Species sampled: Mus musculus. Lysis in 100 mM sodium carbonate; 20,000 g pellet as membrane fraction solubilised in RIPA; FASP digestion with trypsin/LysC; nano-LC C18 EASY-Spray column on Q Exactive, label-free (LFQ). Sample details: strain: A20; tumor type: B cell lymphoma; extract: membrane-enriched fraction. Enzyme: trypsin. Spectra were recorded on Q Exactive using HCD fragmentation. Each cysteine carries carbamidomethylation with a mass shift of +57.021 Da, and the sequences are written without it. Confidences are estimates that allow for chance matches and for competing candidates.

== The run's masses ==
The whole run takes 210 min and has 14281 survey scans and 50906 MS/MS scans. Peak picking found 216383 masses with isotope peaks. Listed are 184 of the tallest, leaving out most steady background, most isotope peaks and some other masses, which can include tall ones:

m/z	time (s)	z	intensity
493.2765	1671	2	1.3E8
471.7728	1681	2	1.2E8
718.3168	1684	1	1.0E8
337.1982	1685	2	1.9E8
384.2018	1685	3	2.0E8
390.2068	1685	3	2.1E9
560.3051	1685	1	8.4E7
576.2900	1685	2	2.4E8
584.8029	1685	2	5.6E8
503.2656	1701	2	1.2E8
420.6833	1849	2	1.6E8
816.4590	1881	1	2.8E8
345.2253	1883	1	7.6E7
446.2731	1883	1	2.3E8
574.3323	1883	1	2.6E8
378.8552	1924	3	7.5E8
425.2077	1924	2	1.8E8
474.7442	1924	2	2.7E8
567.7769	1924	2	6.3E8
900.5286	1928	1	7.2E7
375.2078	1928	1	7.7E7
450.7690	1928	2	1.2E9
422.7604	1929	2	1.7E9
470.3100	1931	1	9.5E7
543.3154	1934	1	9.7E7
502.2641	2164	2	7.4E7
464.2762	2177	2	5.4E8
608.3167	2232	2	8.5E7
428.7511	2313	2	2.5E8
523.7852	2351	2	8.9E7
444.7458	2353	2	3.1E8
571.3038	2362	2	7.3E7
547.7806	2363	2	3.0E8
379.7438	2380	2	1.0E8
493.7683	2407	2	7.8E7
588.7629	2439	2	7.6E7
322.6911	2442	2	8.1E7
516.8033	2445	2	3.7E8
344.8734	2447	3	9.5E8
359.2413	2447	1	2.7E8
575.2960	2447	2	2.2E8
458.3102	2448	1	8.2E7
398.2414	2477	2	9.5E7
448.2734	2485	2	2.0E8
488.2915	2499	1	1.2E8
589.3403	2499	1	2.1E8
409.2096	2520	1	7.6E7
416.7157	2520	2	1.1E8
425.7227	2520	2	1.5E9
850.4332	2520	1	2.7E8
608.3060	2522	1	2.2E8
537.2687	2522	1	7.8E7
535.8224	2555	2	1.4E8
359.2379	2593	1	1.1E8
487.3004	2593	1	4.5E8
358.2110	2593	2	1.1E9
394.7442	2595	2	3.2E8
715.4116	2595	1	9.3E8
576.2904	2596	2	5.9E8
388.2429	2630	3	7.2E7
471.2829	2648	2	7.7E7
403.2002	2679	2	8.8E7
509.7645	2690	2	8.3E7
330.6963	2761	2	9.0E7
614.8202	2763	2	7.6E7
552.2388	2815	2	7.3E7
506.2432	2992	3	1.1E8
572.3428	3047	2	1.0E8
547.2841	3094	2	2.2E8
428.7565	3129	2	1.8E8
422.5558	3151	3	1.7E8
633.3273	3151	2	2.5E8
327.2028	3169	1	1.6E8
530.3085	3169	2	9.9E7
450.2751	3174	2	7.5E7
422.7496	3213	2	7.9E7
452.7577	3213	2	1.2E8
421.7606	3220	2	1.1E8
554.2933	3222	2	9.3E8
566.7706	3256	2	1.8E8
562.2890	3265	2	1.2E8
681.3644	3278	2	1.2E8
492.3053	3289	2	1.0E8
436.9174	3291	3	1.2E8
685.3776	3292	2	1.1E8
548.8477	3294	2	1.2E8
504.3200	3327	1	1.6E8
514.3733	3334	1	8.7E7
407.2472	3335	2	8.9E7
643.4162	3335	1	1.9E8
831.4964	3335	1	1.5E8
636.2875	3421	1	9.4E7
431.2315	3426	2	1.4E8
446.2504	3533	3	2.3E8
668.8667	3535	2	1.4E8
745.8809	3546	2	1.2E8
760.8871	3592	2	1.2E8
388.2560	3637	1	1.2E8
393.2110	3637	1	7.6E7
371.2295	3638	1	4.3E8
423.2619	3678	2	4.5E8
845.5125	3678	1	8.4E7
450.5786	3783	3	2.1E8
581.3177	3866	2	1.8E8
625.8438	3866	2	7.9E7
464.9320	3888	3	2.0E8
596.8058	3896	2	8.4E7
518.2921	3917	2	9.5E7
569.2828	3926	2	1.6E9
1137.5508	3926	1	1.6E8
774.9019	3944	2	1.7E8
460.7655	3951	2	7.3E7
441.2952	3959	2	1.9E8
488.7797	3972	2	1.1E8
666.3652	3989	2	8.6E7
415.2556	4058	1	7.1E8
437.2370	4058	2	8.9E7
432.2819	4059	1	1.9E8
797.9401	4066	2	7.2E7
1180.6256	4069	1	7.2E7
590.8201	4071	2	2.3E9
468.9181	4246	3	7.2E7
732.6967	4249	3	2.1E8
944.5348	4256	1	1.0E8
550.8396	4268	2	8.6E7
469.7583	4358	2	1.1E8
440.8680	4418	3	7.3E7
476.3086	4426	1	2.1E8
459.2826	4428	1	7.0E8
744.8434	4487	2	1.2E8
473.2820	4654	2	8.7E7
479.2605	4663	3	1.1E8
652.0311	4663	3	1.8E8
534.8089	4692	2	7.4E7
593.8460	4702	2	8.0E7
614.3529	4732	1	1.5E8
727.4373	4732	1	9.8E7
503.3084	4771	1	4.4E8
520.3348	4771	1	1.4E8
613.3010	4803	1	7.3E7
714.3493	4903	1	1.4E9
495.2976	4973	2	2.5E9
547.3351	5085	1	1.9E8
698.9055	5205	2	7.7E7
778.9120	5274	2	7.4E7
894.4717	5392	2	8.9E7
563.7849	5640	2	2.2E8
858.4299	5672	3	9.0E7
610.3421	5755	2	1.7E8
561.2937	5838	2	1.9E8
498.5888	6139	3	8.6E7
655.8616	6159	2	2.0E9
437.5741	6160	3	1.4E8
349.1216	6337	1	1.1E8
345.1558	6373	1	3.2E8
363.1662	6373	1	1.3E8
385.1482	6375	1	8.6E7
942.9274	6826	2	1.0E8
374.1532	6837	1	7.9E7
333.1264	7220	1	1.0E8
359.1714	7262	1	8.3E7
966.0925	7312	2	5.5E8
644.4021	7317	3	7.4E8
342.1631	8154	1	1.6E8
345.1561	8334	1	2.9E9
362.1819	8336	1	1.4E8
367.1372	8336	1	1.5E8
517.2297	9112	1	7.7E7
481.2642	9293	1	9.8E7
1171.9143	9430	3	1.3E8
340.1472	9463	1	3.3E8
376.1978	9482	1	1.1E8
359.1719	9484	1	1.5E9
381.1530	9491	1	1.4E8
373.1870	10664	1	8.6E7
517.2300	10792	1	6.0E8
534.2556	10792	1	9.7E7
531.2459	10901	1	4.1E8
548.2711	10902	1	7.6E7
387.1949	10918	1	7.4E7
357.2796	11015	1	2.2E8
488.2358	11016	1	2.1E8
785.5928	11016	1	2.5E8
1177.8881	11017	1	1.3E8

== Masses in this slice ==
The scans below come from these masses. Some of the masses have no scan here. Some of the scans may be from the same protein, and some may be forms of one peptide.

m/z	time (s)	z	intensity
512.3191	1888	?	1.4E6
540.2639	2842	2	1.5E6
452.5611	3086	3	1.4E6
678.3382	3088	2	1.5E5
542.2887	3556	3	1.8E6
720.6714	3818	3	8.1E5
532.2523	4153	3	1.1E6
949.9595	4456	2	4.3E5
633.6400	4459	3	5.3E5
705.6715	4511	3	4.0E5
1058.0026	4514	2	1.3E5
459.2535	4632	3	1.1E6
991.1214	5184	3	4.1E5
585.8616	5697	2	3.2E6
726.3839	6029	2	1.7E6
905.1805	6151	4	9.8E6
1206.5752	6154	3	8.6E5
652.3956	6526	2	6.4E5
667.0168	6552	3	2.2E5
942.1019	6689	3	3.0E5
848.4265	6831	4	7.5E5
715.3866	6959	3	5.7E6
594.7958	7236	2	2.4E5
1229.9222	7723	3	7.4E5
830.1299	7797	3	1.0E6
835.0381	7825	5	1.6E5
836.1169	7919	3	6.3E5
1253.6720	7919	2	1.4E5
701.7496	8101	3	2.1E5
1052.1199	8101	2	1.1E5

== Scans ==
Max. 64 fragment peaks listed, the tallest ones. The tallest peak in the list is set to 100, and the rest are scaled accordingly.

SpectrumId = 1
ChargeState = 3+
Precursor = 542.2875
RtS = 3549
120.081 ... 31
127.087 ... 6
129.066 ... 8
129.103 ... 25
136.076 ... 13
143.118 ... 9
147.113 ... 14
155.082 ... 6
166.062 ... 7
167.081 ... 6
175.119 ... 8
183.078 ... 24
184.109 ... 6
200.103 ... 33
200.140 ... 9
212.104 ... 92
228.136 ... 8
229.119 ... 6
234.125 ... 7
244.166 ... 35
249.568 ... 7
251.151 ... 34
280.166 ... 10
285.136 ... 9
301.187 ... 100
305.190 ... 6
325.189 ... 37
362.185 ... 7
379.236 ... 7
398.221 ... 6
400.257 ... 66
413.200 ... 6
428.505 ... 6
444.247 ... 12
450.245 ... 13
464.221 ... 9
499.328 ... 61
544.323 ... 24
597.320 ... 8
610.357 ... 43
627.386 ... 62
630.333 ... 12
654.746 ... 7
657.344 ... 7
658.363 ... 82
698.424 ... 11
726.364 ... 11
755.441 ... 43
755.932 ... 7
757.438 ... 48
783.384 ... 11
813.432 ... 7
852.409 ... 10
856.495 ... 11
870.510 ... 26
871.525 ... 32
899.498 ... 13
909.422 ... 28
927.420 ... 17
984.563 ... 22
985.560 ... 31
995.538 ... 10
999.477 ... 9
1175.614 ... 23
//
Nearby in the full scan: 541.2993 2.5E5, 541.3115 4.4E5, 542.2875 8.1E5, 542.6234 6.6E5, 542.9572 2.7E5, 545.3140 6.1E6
Ions assigned:
147.113  y1+ +K
244.166  y2+ +P
301.187  y3+ +G
400.257  y4+ +V
499.328  y5+ +V
627.386  y6+ +Q
698.424  y7+ +A
755.441  y8+ +G
899.498  y10+ +GS
1175.614  y12+ +FE
200.103  b2+ +AQ
450.245  b4+ +IH
597.320  b5+ +F
726.364  b6+ +E
783.384  b7+ +G
927.420  b9+ +SG
464.221  b9++
129.103  y1-H2O+
610.357  y6-NH3+
183.078  b2-NH3+
852.409  b8-H2O+
909.422  b9-H2O+
127.087  internal-GP-CO
129.066  internal-GA
155.082  internal-GP
200.140  internal-QV-CO
228.136  internal-QV
251.151  internal-IH
285.136  internal-HF
398.221  internal-IHF
120.081  imm F
Putative IDs:
1. AQIHFEGSGAQVVGPK [firm, 99%]
Source protein: Gag-Pol polyprotein (A0A240FAT1)

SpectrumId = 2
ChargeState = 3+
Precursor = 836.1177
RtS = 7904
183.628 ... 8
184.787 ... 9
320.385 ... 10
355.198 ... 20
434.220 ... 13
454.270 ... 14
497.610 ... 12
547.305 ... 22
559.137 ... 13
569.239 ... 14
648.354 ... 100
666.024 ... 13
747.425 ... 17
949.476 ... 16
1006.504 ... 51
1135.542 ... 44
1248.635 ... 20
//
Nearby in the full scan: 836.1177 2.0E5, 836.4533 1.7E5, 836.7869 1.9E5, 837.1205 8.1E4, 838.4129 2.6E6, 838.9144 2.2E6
Ions assigned:
434.220  y3+ +VCR
547.305  y4+ +L
648.354  y5+ +T
747.425  y6+ +V
949.476  y8+ +DS
1006.504  y9+ +G
1135.542  y10+ +E
1248.635  y11+ +L
355.198  b4-H2O+
454.270  b5-H2O+
Putative IDs:
1. AVTTVIQSFTPILEGDSVTLVCR [good, 90%]
Source protein: B-cell receptor CD22 (Cd22, P35329)

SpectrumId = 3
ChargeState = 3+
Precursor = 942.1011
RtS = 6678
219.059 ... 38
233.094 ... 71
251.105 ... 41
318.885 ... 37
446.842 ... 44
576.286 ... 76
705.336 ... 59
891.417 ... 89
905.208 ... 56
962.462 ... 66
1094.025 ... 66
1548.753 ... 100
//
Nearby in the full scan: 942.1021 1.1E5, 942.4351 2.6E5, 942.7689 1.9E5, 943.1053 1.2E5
Ions assigned:
576.286  y5+
705.336  y6+ +E
891.417  y7+ +W
962.462  y8+ +A
1548.753  y13+
1094.025  y18++
251.105  b2+ +YS
233.094  b2-H2O+
Putative IDs:
1. YSSANDWTVDHPQTLFAWEGACIR [good, 90%]
Source protein: B-cell receptor CD22 (Cd22, P35329)

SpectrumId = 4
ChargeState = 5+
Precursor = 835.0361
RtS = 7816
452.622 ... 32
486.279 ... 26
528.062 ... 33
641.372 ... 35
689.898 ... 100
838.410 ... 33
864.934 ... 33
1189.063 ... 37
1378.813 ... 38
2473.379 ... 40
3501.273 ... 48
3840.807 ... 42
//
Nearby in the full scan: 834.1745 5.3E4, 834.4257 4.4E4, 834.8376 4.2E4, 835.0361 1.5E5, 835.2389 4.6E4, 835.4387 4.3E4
Ions assigned:
641.372  y11++
1378.813  y12+ +P
689.898  y12++
864.934  b16++
Putative IDs:
1. VFSPGPHGHPDQVPYIVTWEAIAYEPPPWVKPFVSPK isolated at M+2 [tentative, 60%]
Source protein: Gag-Pol polyprotein (A0A240FAT1), if the peptide is right

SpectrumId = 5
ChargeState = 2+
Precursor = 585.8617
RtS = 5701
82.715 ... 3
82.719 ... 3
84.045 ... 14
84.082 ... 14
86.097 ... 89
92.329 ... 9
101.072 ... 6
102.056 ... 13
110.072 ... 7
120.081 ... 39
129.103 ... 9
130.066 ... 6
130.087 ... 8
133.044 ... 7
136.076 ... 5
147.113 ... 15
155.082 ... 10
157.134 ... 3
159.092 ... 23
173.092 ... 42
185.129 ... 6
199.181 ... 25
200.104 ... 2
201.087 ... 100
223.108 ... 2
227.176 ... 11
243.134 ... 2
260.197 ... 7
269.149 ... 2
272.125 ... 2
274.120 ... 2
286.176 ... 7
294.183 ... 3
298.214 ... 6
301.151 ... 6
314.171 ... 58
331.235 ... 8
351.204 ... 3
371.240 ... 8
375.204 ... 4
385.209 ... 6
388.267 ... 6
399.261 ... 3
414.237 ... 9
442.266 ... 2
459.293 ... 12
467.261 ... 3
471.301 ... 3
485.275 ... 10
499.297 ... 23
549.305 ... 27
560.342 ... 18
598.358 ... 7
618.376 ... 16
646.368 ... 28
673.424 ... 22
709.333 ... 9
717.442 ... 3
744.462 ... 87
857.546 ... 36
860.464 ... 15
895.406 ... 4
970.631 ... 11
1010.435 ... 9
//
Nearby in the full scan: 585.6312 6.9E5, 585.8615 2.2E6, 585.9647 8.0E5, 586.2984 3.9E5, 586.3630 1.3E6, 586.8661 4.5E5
Ions assigned:
147.113  y1+ +K
260.197  y2+ +L
331.235  y3+ +A
459.293  y4+ +Q
560.342  y5+ +T
673.424  y6+ +L
744.462  y7+ +A
857.546  y8+ +I
970.631  y9+ +L
201.087  b2+ +AE
314.171  b3+ +L
129.103  y1-H2O+
130.087  y1-NH3+
442.266  y4-NH3+
173.092  a2+
286.176  a3+
157.134  internal-IA-CO
185.129  internal-IA
199.181  internal-LI-CO
200.104  internal-QA
227.176  internal-LI
243.134  internal-EL
298.214  internal-LIA
301.151  internal-TQA
399.261  internal-IALT
414.237  internal-ALTQ
84.045  imm E-H2O
84.082  imm K-NH3
86.097  imm L/I
101.072  imm Q
102.056  imm E
Putative IDs:
1. AELIALTQALK [firm, 99%]
Source protein: Gag-Pol polyprotein (A0A240FAT1)
Probably mixed in: RTIQFVDWCPTGFK (3+), giving y2+ 294.183, y3+ 351.204, b3+ 371.240, b4+ 499.297, y5+ 549.305, b5+ 646.368, y6+ 709.333, b7+ 860.464, y8+ 1010.435

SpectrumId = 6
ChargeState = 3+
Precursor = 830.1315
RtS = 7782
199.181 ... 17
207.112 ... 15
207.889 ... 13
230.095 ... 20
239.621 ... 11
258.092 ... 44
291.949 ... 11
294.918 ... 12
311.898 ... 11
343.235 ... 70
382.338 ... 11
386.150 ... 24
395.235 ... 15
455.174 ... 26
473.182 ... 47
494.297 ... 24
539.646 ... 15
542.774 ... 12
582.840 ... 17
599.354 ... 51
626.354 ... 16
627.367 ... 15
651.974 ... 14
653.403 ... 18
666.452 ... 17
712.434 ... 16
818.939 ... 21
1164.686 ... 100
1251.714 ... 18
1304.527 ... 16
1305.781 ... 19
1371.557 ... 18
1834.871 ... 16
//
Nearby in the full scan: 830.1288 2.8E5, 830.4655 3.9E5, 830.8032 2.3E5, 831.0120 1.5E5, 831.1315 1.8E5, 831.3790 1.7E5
Ions assigned:
343.235  y3+ +PVK
666.452  y6+ +PLL
1164.686  y10+
582.840  y10++
1251.714  y11+ +S
626.354  y11++
818.939  y14++ +PCQ
199.181  a2+
386.150  internal-PCQ
473.182  internal-PCQS
Putative IDs:
1. LLDQGILVPCQSPWNTPLLPVK [tentative, 60%]
Source protein: Gag-Pol polyprotein (A0A240FAT1), if the peptide is right

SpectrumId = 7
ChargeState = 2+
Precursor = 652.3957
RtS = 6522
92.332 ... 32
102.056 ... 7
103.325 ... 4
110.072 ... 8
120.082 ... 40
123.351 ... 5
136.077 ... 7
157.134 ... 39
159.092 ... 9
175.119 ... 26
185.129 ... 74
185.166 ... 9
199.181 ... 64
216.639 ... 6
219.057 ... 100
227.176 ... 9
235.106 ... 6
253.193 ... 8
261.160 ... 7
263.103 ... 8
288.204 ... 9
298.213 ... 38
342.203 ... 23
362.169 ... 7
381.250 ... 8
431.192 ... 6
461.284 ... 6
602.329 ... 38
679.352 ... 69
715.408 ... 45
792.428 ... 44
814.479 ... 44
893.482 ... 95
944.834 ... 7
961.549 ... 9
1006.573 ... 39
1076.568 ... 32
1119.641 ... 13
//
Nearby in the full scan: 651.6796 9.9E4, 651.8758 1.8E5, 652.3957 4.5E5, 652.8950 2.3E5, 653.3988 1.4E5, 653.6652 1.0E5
Ions assigned:
175.119  y1+ +R
679.352  y6+
792.428  y7+ +L
893.482  y8+ +T
1006.573  y9+ +L
1119.641  y10+ +L
185.129  b2+ +AL
298.213  b3+ +L
157.134  a2+
199.181  internal-LL-CO
227.176  internal-LL
136.077  imm Y
Putative IDs:
1. ALLLTLGNLGYR [firm, 99%]
Source protein: Gag-Pol polyprotein (A0A240FAT1)

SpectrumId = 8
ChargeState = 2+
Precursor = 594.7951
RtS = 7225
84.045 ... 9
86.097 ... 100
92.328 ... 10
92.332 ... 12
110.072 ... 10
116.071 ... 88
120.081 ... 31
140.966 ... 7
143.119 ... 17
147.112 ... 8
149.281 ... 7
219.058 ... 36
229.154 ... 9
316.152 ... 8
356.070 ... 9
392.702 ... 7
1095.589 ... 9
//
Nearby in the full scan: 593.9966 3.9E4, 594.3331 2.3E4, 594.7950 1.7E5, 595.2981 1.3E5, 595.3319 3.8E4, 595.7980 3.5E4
Ions assigned:
116.071  y1+ +P
229.154  y2+ +L
316.152  b3+ +VES
84.045  imm E-H2O
86.097  imm L/I
Putative IDs:
1. VESDWTIELP [good, 90%]
Source protein: Branched-chain-amino-acid aminotransferase, cytosolic (Bcat1, P24288)

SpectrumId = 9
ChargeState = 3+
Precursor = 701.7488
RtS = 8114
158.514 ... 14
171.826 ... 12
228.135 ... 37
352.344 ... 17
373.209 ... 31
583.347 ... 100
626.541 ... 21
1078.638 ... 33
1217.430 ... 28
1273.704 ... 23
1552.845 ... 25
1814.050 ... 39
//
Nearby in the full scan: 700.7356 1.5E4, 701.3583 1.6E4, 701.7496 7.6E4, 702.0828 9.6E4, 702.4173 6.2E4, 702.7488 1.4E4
Ions assigned:
373.209  y3+ +PEK
583.347  y5+ +PL
1078.638  y10+
228.135  b2+ +VQ
Putative IDs:
1. VQFGPVVALNPATLLPLPEK [tentative, 60%]
Source protein: a variant or close relative of Gag-Pol polyprotein (A0A240FAT1), if the peptide is right

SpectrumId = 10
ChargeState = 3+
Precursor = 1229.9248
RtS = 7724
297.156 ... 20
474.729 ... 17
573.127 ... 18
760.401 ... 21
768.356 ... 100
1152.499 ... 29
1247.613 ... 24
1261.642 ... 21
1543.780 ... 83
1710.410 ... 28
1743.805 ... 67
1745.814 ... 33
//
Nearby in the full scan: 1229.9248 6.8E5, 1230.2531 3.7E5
Ions assigned:
760.401  y8+
1247.613  y12+
1543.780  y15+ +PQA
768.356  b7+
1152.499  b11+
297.156  internal-PQA
Putative IDs:
1. LHETSAEPEASPGSTWLSDFPQAWAETGGMGLAVR isolated at M+2 [tentative, 60%]
Source protein: Gag-Pol polyprotein (A0A240FAT1), if the peptide is right

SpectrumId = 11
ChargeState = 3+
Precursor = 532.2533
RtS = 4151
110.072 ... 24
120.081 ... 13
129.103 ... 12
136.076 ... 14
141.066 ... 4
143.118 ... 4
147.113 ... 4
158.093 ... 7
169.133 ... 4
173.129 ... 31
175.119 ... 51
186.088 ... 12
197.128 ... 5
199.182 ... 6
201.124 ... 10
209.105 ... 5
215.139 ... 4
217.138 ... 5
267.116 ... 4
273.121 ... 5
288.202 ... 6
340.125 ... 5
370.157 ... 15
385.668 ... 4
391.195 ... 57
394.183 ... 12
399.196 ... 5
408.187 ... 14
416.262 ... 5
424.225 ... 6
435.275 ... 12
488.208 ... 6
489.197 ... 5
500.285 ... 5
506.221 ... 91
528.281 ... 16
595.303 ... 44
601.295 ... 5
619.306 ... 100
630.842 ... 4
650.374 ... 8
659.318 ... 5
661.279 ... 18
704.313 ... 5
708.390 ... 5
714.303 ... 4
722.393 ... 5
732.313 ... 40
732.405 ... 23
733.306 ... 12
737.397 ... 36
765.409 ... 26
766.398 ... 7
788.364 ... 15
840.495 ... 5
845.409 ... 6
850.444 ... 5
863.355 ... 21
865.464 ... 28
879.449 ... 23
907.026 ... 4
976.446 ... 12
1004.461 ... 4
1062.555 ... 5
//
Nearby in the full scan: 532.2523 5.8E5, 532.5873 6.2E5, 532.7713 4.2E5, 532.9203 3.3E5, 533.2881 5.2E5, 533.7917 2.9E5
Ions assigned:
175.119  y1+ +R
391.195  y3+ +TD
506.221  y4+ +D
619.306  y5+ +L
370.157  b3+ +MTH
267.116  b4++ +Y
661.279  b5+ +Q
732.313  b6+ +A
863.355  b7+ +M
976.446  b8+ +L
158.093  y1-NH3+
273.121  y2-NH3+
488.208  y4-H2O+
489.197  y4-NH3+
601.295  y5-H2O+
714.303  b6-H2O+
110.072  imm H
136.076  imm Y
Putative IDs:
1. MTHYQAMLLDTDR [tentative, 50%]
2. MTHYQAMLIDTDR [tentative, 50%]
Mass alone cannot separate the I and L versions.
Source protein: Gag-Pol polyprotein (A0A240FAT1)

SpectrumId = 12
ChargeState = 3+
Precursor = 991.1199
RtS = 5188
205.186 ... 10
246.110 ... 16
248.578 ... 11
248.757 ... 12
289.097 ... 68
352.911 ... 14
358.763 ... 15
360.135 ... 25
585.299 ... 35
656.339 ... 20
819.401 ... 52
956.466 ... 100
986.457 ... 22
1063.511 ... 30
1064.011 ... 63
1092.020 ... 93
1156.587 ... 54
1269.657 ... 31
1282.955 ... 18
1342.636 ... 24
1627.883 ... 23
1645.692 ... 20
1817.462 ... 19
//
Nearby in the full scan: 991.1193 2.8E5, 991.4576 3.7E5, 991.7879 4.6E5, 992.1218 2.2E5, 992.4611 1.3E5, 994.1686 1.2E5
Ions assigned:
585.299  y5+
656.339  y6+ +A
819.401  y7+ +Y
956.466  y8+ +H
1156.587  y10+ +TV
1269.657  y11+ +L
986.457  y17++
1063.511  y19++ +PG
1092.020  y20++ +G
289.097  b2+ +CQ
360.135  b3+ +A
1064.011  y19++ isotope
Putative IDs:
1. CQASNDIGPGESEEVELTVHYAPEPSR [good, 90%]
Source protein: B-cell receptor CD22 (Cd22, P35329)

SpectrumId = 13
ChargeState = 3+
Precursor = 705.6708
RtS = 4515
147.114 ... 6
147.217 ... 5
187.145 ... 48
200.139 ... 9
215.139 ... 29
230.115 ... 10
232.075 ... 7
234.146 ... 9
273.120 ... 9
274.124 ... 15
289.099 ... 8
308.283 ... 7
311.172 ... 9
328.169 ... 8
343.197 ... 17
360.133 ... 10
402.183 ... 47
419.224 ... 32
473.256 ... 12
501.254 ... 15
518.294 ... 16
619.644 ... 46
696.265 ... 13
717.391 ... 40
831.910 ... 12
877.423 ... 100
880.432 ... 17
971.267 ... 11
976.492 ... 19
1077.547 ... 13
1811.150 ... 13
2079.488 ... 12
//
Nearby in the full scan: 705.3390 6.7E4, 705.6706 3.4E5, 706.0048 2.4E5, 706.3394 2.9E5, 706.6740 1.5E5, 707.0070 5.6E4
Ions assigned:
147.114  y1+ +K
234.146  y2+ +S
419.224  y4+ +NA
518.294  y5+ +V
717.391  y7+ +AQ
877.423  y8+ +C
976.492  y9+ +V
1077.547  y10+ +T
215.139  b2+ +TL
343.197  b3+ +Q
187.145  a2+
232.075  internal-CA
273.120  internal-NAS
360.133  internal-CAQ
Putative IDs:
1. TLQYVADSCTVCAQVNASK [firm, 99%]
Source protein: Gag-Pol polyprotein (A0A240FAT1)

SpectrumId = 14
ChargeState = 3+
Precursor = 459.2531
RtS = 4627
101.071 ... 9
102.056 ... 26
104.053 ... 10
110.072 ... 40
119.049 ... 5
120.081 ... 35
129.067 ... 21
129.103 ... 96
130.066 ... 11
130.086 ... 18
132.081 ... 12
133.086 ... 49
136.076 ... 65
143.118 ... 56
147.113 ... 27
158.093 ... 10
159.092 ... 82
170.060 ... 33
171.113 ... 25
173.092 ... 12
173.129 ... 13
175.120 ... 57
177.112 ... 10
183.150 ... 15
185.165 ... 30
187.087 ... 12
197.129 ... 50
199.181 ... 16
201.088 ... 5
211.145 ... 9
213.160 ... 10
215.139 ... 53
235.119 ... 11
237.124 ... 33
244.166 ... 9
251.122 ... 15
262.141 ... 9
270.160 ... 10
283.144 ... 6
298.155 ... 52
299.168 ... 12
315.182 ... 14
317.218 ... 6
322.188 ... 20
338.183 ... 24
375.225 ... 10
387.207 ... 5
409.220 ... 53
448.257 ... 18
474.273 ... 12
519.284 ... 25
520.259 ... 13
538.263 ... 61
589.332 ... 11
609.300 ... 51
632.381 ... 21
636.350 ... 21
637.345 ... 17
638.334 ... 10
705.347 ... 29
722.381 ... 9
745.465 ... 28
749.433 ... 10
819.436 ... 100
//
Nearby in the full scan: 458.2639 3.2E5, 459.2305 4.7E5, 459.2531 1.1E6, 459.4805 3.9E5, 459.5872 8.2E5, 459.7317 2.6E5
Ions assigned:
175.120  y1+ +R
338.183  y2+ +Y
409.220  y3+ +A
538.263  y4+ +E
609.300  y5+ +A
722.381  y6+ +L
819.436  y7+ +P
474.273  y8++ +K
158.093  y1-NH3+
636.350  b5-H2O+
749.433  b6-H2O+
375.225  b6-H2O++
102.056  a1+
215.139  a2+
173.092  internal-AE-CO
183.150  internal-PL-CO
201.088  internal-AE
211.145  internal-PL
315.182  internal-WK
136.076  imm Y
159.092  imm W
Putative IDs:
1. EIWKPLAEAYR [firm, 99%]
Source protein: Gag-Pol polyprotein (A0A240FAT1)

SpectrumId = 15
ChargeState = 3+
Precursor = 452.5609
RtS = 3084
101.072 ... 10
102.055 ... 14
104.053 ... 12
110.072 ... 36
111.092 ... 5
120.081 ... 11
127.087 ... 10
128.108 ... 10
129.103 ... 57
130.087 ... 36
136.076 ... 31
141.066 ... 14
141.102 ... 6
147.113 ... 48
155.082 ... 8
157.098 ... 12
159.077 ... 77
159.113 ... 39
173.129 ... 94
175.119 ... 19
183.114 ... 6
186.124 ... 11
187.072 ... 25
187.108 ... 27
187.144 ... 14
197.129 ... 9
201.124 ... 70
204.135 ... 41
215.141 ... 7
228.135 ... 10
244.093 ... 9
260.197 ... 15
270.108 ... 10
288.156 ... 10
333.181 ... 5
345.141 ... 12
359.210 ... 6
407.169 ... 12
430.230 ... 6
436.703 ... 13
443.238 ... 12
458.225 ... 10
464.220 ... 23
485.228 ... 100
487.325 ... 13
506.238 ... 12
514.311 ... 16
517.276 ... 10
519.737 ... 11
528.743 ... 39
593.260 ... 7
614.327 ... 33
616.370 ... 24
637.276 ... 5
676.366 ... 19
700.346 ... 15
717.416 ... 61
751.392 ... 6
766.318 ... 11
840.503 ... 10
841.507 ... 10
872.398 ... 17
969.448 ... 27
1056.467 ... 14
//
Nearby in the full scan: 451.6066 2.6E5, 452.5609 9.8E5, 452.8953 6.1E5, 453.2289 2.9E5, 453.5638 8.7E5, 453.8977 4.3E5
Ions assigned:
147.113  y1+ +K
204.135  y2+ +G
333.181  y3+ +E
464.220  y4+ +M
700.346  y6+ +HV
872.398  y8+ +GD
436.703  y8++
969.448  y9+ +P
485.228  y9++
528.743  y10++ +S
187.108  b2+ +VS
129.103  y1-H2O+
130.087  y1-NH3+
186.124  y2-H2O+
519.737  y10-H2O++
159.113  a2+
270.108  internal-PGD
288.156  internal-SIS
407.169  internal-PGDH
506.238  internal-PGDHV
637.276  internal-PGDHVM
102.055  imm E
104.053  imm M
110.072  imm H
Putative IDs:
1. VSISPGDHVMEGK [firm, 99%]
Source protein: B-cell receptor CD22 (Cd22, P35329)

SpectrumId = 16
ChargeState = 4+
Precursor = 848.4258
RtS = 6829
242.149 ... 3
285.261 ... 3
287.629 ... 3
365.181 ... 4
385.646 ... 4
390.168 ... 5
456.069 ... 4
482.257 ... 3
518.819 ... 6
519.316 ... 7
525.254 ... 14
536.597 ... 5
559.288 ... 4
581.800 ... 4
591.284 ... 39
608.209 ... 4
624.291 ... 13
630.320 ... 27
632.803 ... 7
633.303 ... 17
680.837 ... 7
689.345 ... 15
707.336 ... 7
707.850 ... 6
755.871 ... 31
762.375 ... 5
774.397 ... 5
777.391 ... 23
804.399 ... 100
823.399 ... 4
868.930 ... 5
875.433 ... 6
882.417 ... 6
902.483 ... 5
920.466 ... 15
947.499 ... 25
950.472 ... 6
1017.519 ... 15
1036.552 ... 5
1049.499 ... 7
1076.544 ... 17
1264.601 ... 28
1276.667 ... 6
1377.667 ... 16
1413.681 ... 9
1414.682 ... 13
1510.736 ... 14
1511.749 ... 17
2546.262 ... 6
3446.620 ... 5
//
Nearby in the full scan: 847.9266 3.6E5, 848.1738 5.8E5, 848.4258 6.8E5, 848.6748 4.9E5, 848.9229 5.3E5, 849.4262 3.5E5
Ions assigned:
365.181  y3+ +MSK
591.284  y5+ +PE
1413.681  y12+
707.336  y12++
1510.736  y13+ +P
755.871  y13++
804.399  y14++ +P
536.597  y14+++
774.397  b8+
875.433  b9+ +T
1264.601  b12+ +PYE
632.803  b12++
1377.667  b13+ +I
689.345  b13++
2546.262  b24+
287.629  y5-NH3++
624.291  b12-NH3++
680.837  b13-NH3++
390.168  internal-PYE
633.303  b12++ isotope
1414.682  y12+ isotope
1511.749  y13+ isotope
Putative IDs:
1. NTPGPHGLTPYEILYGAPPPLVNFHDPEMSK isolated at M+2 [good, 90%]
Source protein: a variant or close relative of Gag-Pol polyprotein (A0A240FAT1)

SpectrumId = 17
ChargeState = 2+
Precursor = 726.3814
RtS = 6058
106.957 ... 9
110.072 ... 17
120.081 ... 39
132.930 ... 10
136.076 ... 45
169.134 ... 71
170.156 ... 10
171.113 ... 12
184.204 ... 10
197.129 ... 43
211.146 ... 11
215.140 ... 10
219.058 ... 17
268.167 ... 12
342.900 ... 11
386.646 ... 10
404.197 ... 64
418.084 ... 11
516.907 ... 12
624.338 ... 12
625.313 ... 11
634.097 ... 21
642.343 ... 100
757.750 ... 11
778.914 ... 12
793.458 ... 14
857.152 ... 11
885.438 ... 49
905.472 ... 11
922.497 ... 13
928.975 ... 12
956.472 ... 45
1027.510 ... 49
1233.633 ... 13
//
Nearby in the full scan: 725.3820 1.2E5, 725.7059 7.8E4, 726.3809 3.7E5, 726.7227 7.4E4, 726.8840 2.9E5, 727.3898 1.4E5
Ions assigned:
642.343  y5+
885.438  y7+ +GW
956.472  y8+ +A
1027.510  y9+ +A
624.338  b7+
625.313  y5-NH3+
268.167  internal-PVA
Putative IDs:
1. LDPVAAGWPPCLR [good, 90%]
Source protein: Gag-Pol polyprotein (A0A240FAT1)

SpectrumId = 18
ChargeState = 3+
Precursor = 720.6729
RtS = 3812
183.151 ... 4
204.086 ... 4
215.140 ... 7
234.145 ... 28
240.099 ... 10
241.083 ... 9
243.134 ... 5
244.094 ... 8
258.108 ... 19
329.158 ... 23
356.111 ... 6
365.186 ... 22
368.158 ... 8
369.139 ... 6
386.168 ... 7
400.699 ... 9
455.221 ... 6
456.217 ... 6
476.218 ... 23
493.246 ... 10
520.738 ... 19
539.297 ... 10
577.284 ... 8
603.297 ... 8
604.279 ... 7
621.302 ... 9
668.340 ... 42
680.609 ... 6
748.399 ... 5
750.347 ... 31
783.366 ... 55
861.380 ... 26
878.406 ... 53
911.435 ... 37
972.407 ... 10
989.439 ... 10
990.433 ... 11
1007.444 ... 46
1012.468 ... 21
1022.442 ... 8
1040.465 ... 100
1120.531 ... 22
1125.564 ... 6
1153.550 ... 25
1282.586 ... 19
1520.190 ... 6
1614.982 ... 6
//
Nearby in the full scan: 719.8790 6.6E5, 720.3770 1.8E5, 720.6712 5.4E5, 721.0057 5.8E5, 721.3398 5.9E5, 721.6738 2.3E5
Ions assigned:
234.145  y2+ +SK
365.186  y3+ +M
493.246  y4+ +Q
621.302  y5+ +Q
750.347  y6+ +E
878.406  y7+ +Q
1007.444  y8+ +E
1120.531  y9+ +L
329.158  b3+ +DGR
539.297  b5+ +PL
668.340  b6+ +E
783.366  b7+ +D
911.435  b8+ +Q
456.217  b8++
1040.465  b9+ +E
520.738  b9++
1153.550  b10+ +L
577.284  b10++
1282.586  b11+ +E
476.218  y4-NH3+
603.297  y5-H2O+
604.279  y5-NH3+
861.380  y7-NH3+
989.439  y8-H2O+
990.433  y8-NH3+
1012.468  a9+
1125.564  a10+
215.140  internal-LE-CO
240.099  internal-QE-H2O
243.134  internal-LE
244.094  internal-DQ
258.108  internal-QE
368.158  internal-QEQ-H2O
386.168  internal-QEQ
Putative IDs:
1. DGRPLEDQELEQEQQMSK [firm, 99%]
Source protein: B-cell receptor CD22 (Cd22, P35329)

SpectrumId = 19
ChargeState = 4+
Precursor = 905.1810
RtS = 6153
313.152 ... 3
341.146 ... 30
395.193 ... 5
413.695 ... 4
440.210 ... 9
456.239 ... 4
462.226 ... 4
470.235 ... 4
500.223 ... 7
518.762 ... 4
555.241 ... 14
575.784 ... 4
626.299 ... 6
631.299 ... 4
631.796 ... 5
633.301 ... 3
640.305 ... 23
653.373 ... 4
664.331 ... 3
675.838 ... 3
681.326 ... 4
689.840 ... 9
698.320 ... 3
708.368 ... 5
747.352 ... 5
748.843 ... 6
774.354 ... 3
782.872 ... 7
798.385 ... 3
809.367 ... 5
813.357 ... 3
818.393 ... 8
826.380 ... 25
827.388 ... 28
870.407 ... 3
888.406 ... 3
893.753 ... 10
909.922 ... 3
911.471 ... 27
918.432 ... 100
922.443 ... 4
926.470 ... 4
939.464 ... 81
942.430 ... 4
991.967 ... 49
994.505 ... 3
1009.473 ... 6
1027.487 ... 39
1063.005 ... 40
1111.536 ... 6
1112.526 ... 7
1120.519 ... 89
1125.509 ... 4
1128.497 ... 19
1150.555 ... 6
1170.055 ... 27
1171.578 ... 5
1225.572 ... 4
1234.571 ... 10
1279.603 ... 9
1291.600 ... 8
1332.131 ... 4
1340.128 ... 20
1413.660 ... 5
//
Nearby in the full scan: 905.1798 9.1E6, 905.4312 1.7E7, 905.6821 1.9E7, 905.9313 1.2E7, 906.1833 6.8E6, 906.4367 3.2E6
Ions assigned:
462.226  y4+
664.331  y6+ +TT
827.388  y7+ +Y
1128.497  y9+ +WD
748.843  y12++ +RPD
813.357  y13++ +E
918.432  y15++ +PL
991.967  y16++ +F
1027.487  y17++ +A
1063.005  y18++ +A
1120.519  y19++ +N[+0.9840]
1170.055  y20++ +V
1234.571  y21++ +E
1291.600  y22++ +N
1340.128  y23++ +P
893.753  y23+++
500.223  b5+
698.320  b7+ +PT
826.380  b8+ +Q
413.695  b8++
939.464  b9+ +L
470.235  b9++
518.762  b10++ +P
1150.555  b11+ +N
575.784  b11++
1279.603  b12+ +E
640.305  b12++
689.840  b13++ +V
747.352  b14++ +N[+0.9840]
782.872  b15++ +A
818.393  b16++ +A
909.922  y15-NH3++
1225.572  y21-H2O++
922.443  b9-NH3+
631.299  b12-H2O++
631.796  b12-NH3++
681.326  b13-NH3++
774.354  b15-NH3++
798.385  a8+
911.471  a9+
341.146  internal-PNE
555.241  internal-PNEVN[+0.9840]
708.368  internal-PLERPD
Putative IDs:
1. GNDGRPTQLPNEVN[+0.9840]AAFPLERPDWDYTTTEGR [firm, 99%]
Source protein: a variant or close relative of Gag-Pol polyprotein (A0A240FAT1)

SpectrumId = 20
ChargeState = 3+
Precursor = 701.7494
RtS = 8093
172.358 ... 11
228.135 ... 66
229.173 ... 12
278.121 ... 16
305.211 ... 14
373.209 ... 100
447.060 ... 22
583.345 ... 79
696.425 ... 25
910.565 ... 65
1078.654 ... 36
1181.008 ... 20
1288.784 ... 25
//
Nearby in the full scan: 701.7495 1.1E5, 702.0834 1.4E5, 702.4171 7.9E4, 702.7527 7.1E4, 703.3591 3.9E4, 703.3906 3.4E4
Ions assigned:
373.209  y3+ +PEK
583.345  y5+ +PL
696.425  y6+ +L
910.565  y8+ +TL
1078.654  y10+ +PA
228.135  b2+ +VQ
Putative IDs:
1. VQFGPVVALNPATLLPLPEK [good, 90%]
Source protein: a variant or close relative of Gag-Pol polyprotein (A0A240FAT1)

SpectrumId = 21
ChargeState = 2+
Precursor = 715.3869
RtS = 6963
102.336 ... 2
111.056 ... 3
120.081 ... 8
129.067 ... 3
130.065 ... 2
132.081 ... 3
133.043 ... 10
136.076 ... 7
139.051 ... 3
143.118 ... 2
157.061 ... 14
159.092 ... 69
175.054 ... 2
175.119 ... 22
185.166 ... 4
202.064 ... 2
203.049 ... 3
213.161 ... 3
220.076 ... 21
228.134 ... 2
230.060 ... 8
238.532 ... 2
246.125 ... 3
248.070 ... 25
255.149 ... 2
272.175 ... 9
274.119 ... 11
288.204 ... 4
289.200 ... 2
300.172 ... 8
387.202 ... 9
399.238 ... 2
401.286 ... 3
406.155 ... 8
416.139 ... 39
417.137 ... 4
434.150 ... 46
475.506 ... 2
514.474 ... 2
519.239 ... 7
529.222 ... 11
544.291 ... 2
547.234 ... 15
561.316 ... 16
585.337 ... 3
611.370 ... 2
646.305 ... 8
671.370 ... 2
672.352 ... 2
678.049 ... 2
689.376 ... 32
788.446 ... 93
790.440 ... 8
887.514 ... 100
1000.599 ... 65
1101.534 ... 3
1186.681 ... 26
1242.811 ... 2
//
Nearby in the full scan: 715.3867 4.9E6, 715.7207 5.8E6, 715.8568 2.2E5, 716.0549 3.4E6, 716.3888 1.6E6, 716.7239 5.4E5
Ions assigned: none
Putative IDs: unidentified

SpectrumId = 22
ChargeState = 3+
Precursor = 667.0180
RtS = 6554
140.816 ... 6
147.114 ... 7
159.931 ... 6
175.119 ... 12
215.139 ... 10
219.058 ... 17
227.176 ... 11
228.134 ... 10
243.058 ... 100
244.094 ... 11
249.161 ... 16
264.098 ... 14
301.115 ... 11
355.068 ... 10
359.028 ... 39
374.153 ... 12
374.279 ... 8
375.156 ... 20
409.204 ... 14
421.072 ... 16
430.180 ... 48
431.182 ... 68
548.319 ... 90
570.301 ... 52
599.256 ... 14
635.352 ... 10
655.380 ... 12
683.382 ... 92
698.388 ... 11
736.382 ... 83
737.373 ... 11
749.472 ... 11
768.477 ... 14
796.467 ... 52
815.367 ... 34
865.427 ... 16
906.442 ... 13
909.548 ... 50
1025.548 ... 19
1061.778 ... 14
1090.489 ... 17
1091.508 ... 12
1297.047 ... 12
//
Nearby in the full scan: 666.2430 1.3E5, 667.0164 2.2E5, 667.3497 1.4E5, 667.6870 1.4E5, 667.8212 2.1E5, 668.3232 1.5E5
Ions assigned:
147.114  y1+ +K
409.204  y3+ +FD
815.367  y6+ +NYE
1090.489  y8+ +FQ
570.301  b5+
683.382  b6+ +I
796.467  b7+ +L
909.548  b8+ +L
768.477  a7+
Putative IDs:
1. ARLDNILLFQNYEFDK [good, 90%]
Source protein: B-cell receptor CD22 (Cd22, P35329)

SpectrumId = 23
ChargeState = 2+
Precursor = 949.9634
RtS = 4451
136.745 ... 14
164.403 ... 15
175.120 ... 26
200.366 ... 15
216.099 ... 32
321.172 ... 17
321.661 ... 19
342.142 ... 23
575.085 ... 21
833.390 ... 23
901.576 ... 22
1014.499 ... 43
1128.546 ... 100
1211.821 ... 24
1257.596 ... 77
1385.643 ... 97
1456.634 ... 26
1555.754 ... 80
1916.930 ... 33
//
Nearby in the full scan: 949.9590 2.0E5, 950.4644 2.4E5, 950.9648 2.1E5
Ions assigned:
175.120  y1+ +R
1014.499  y9+
1128.546  y10+ +N
1257.596  y11+ +E
1385.643  y12+ +Q
1555.754  y14+ +GL
216.099  b2+ +SQ
Putative IDs:
1. SQQGLQENSSGQSFFVR [good, 90%]
Source protein: B-cell receptor CD22 (Cd22, P35329)

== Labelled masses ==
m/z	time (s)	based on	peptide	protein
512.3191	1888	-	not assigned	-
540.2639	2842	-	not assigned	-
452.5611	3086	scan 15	VSISPGDHVMEGK	Cd22
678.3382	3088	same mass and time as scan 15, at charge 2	VSISPGDHVMEGK	Cd22
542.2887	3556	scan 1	AQIHFEGSGAQVVGPK	Gag-Pol polyprotein (A0A240FAT1)
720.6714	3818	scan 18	DGRPLEDQELEQEQQMSK	Cd22
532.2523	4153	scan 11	MTHYQAMLLDTDR (I or L uncertain)	Gag-Pol polyprotein (A0A240FAT1)
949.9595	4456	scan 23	SQQGLQENSSGQSFFVR	Cd22
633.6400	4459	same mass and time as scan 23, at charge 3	SQQGLQENSSGQSFFVR	Cd22
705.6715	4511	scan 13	TLQYVADSCTVCAQVNASK	Gag-Pol polyprotein (A0A240FAT1)
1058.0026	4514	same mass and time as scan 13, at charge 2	TLQYVADSCTVCAQVNASK	Gag-Pol polyprotein (A0A240FAT1)
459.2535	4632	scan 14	EIWKPLAEAYR	Gag-Pol polyprotein (A0A240FAT1)
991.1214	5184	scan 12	CQASNDIGPGESEEVELTVHYAPEPSR	Cd22
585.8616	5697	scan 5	AELIALTQALK	Gag-Pol polyprotein (A0A240FAT1)
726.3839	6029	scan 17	LDPVAAGWPPCLR	Gag-Pol polyprotein (A0A240FAT1)
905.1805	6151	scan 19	GNDGRPTQLPNEVN[+0.9840]AAFPLERPDWDYTTTEGR	a variant or close relative of Gag-Pol polyprotein (A0A240FAT1)
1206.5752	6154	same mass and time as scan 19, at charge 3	GNDGRPTQLPNEVN[+0.9840]AAFPLERPDWDYTTTEGR	a variant or close relative of Gag-Pol polyprotein (A0A240FAT1)
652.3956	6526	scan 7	ALLLTLGNLGYR	Gag-Pol polyprotein (A0A240FAT1)
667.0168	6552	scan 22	ARLDNILLFQNYEFDK	Cd22
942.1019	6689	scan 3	YSSANDWTVDHPQTLFAWEGACIR	Cd22
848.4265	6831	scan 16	NTPGPHGLTPYEILYGAPPPLVNFHDPEMSK isolated at M+2	a variant or close relative of Gag-Pol polyprotein (A0A240FAT1)
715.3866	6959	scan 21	not assigned	-
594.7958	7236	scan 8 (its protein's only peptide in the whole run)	VESDWTIELP	Bcat1 (rests on one peptide)
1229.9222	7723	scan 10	LHETSAEPEASPGSTWLSDFPQAWAETGGMGLAVR isolated at M+2 (uncertain)	Gag-Pol polyprotein (A0A240FAT1), if the peptide is right
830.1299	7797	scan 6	LLDQGILVPCQSPWNTPLLPVK (uncertain)	Gag-Pol polyprotein (A0A240FAT1), if the peptide is right
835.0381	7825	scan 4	VFSPGPHGHPDQVPYIVTWEAIAYEPPPWVKPFVSPK isolated at M+2 (uncertain)	Gag-Pol polyprotein (A0A240FAT1), if the peptide is right
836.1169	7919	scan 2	AVTTVIQSFTPILEGDSVTLVCR	Cd22
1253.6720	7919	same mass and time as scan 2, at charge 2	AVTTVIQSFTPILEGDSVTLVCR	Cd22
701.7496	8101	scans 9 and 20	VQFGPVVALNPATLLPLPEK	a variant or close relative of Gag-Pol polyprotein (A0A240FAT1)
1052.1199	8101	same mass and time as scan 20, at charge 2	VQFGPVVALNPATLLPLPEK	a variant or close relative of Gag-Pol polyprotein (A0A240FAT1)

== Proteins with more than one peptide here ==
- Scans 1, 5, 7, 11, 13, 14, 16, 17, 19 and 20: 10 peptides of Gag-Pol polyprotein (A0A240FAT1) or of its close relatives. Scans 4, 6, 9 and 10 may belong here too.
- Scans 2, 3, 12, 15, 18, 22 and 23: 7 peptides of B-cell receptor CD22 (Cd22, P35329). These scans cover residues 20-43, 55-70, 297-314, 330-356, 442-464, 619-631 and 738-754 of its 868 residues.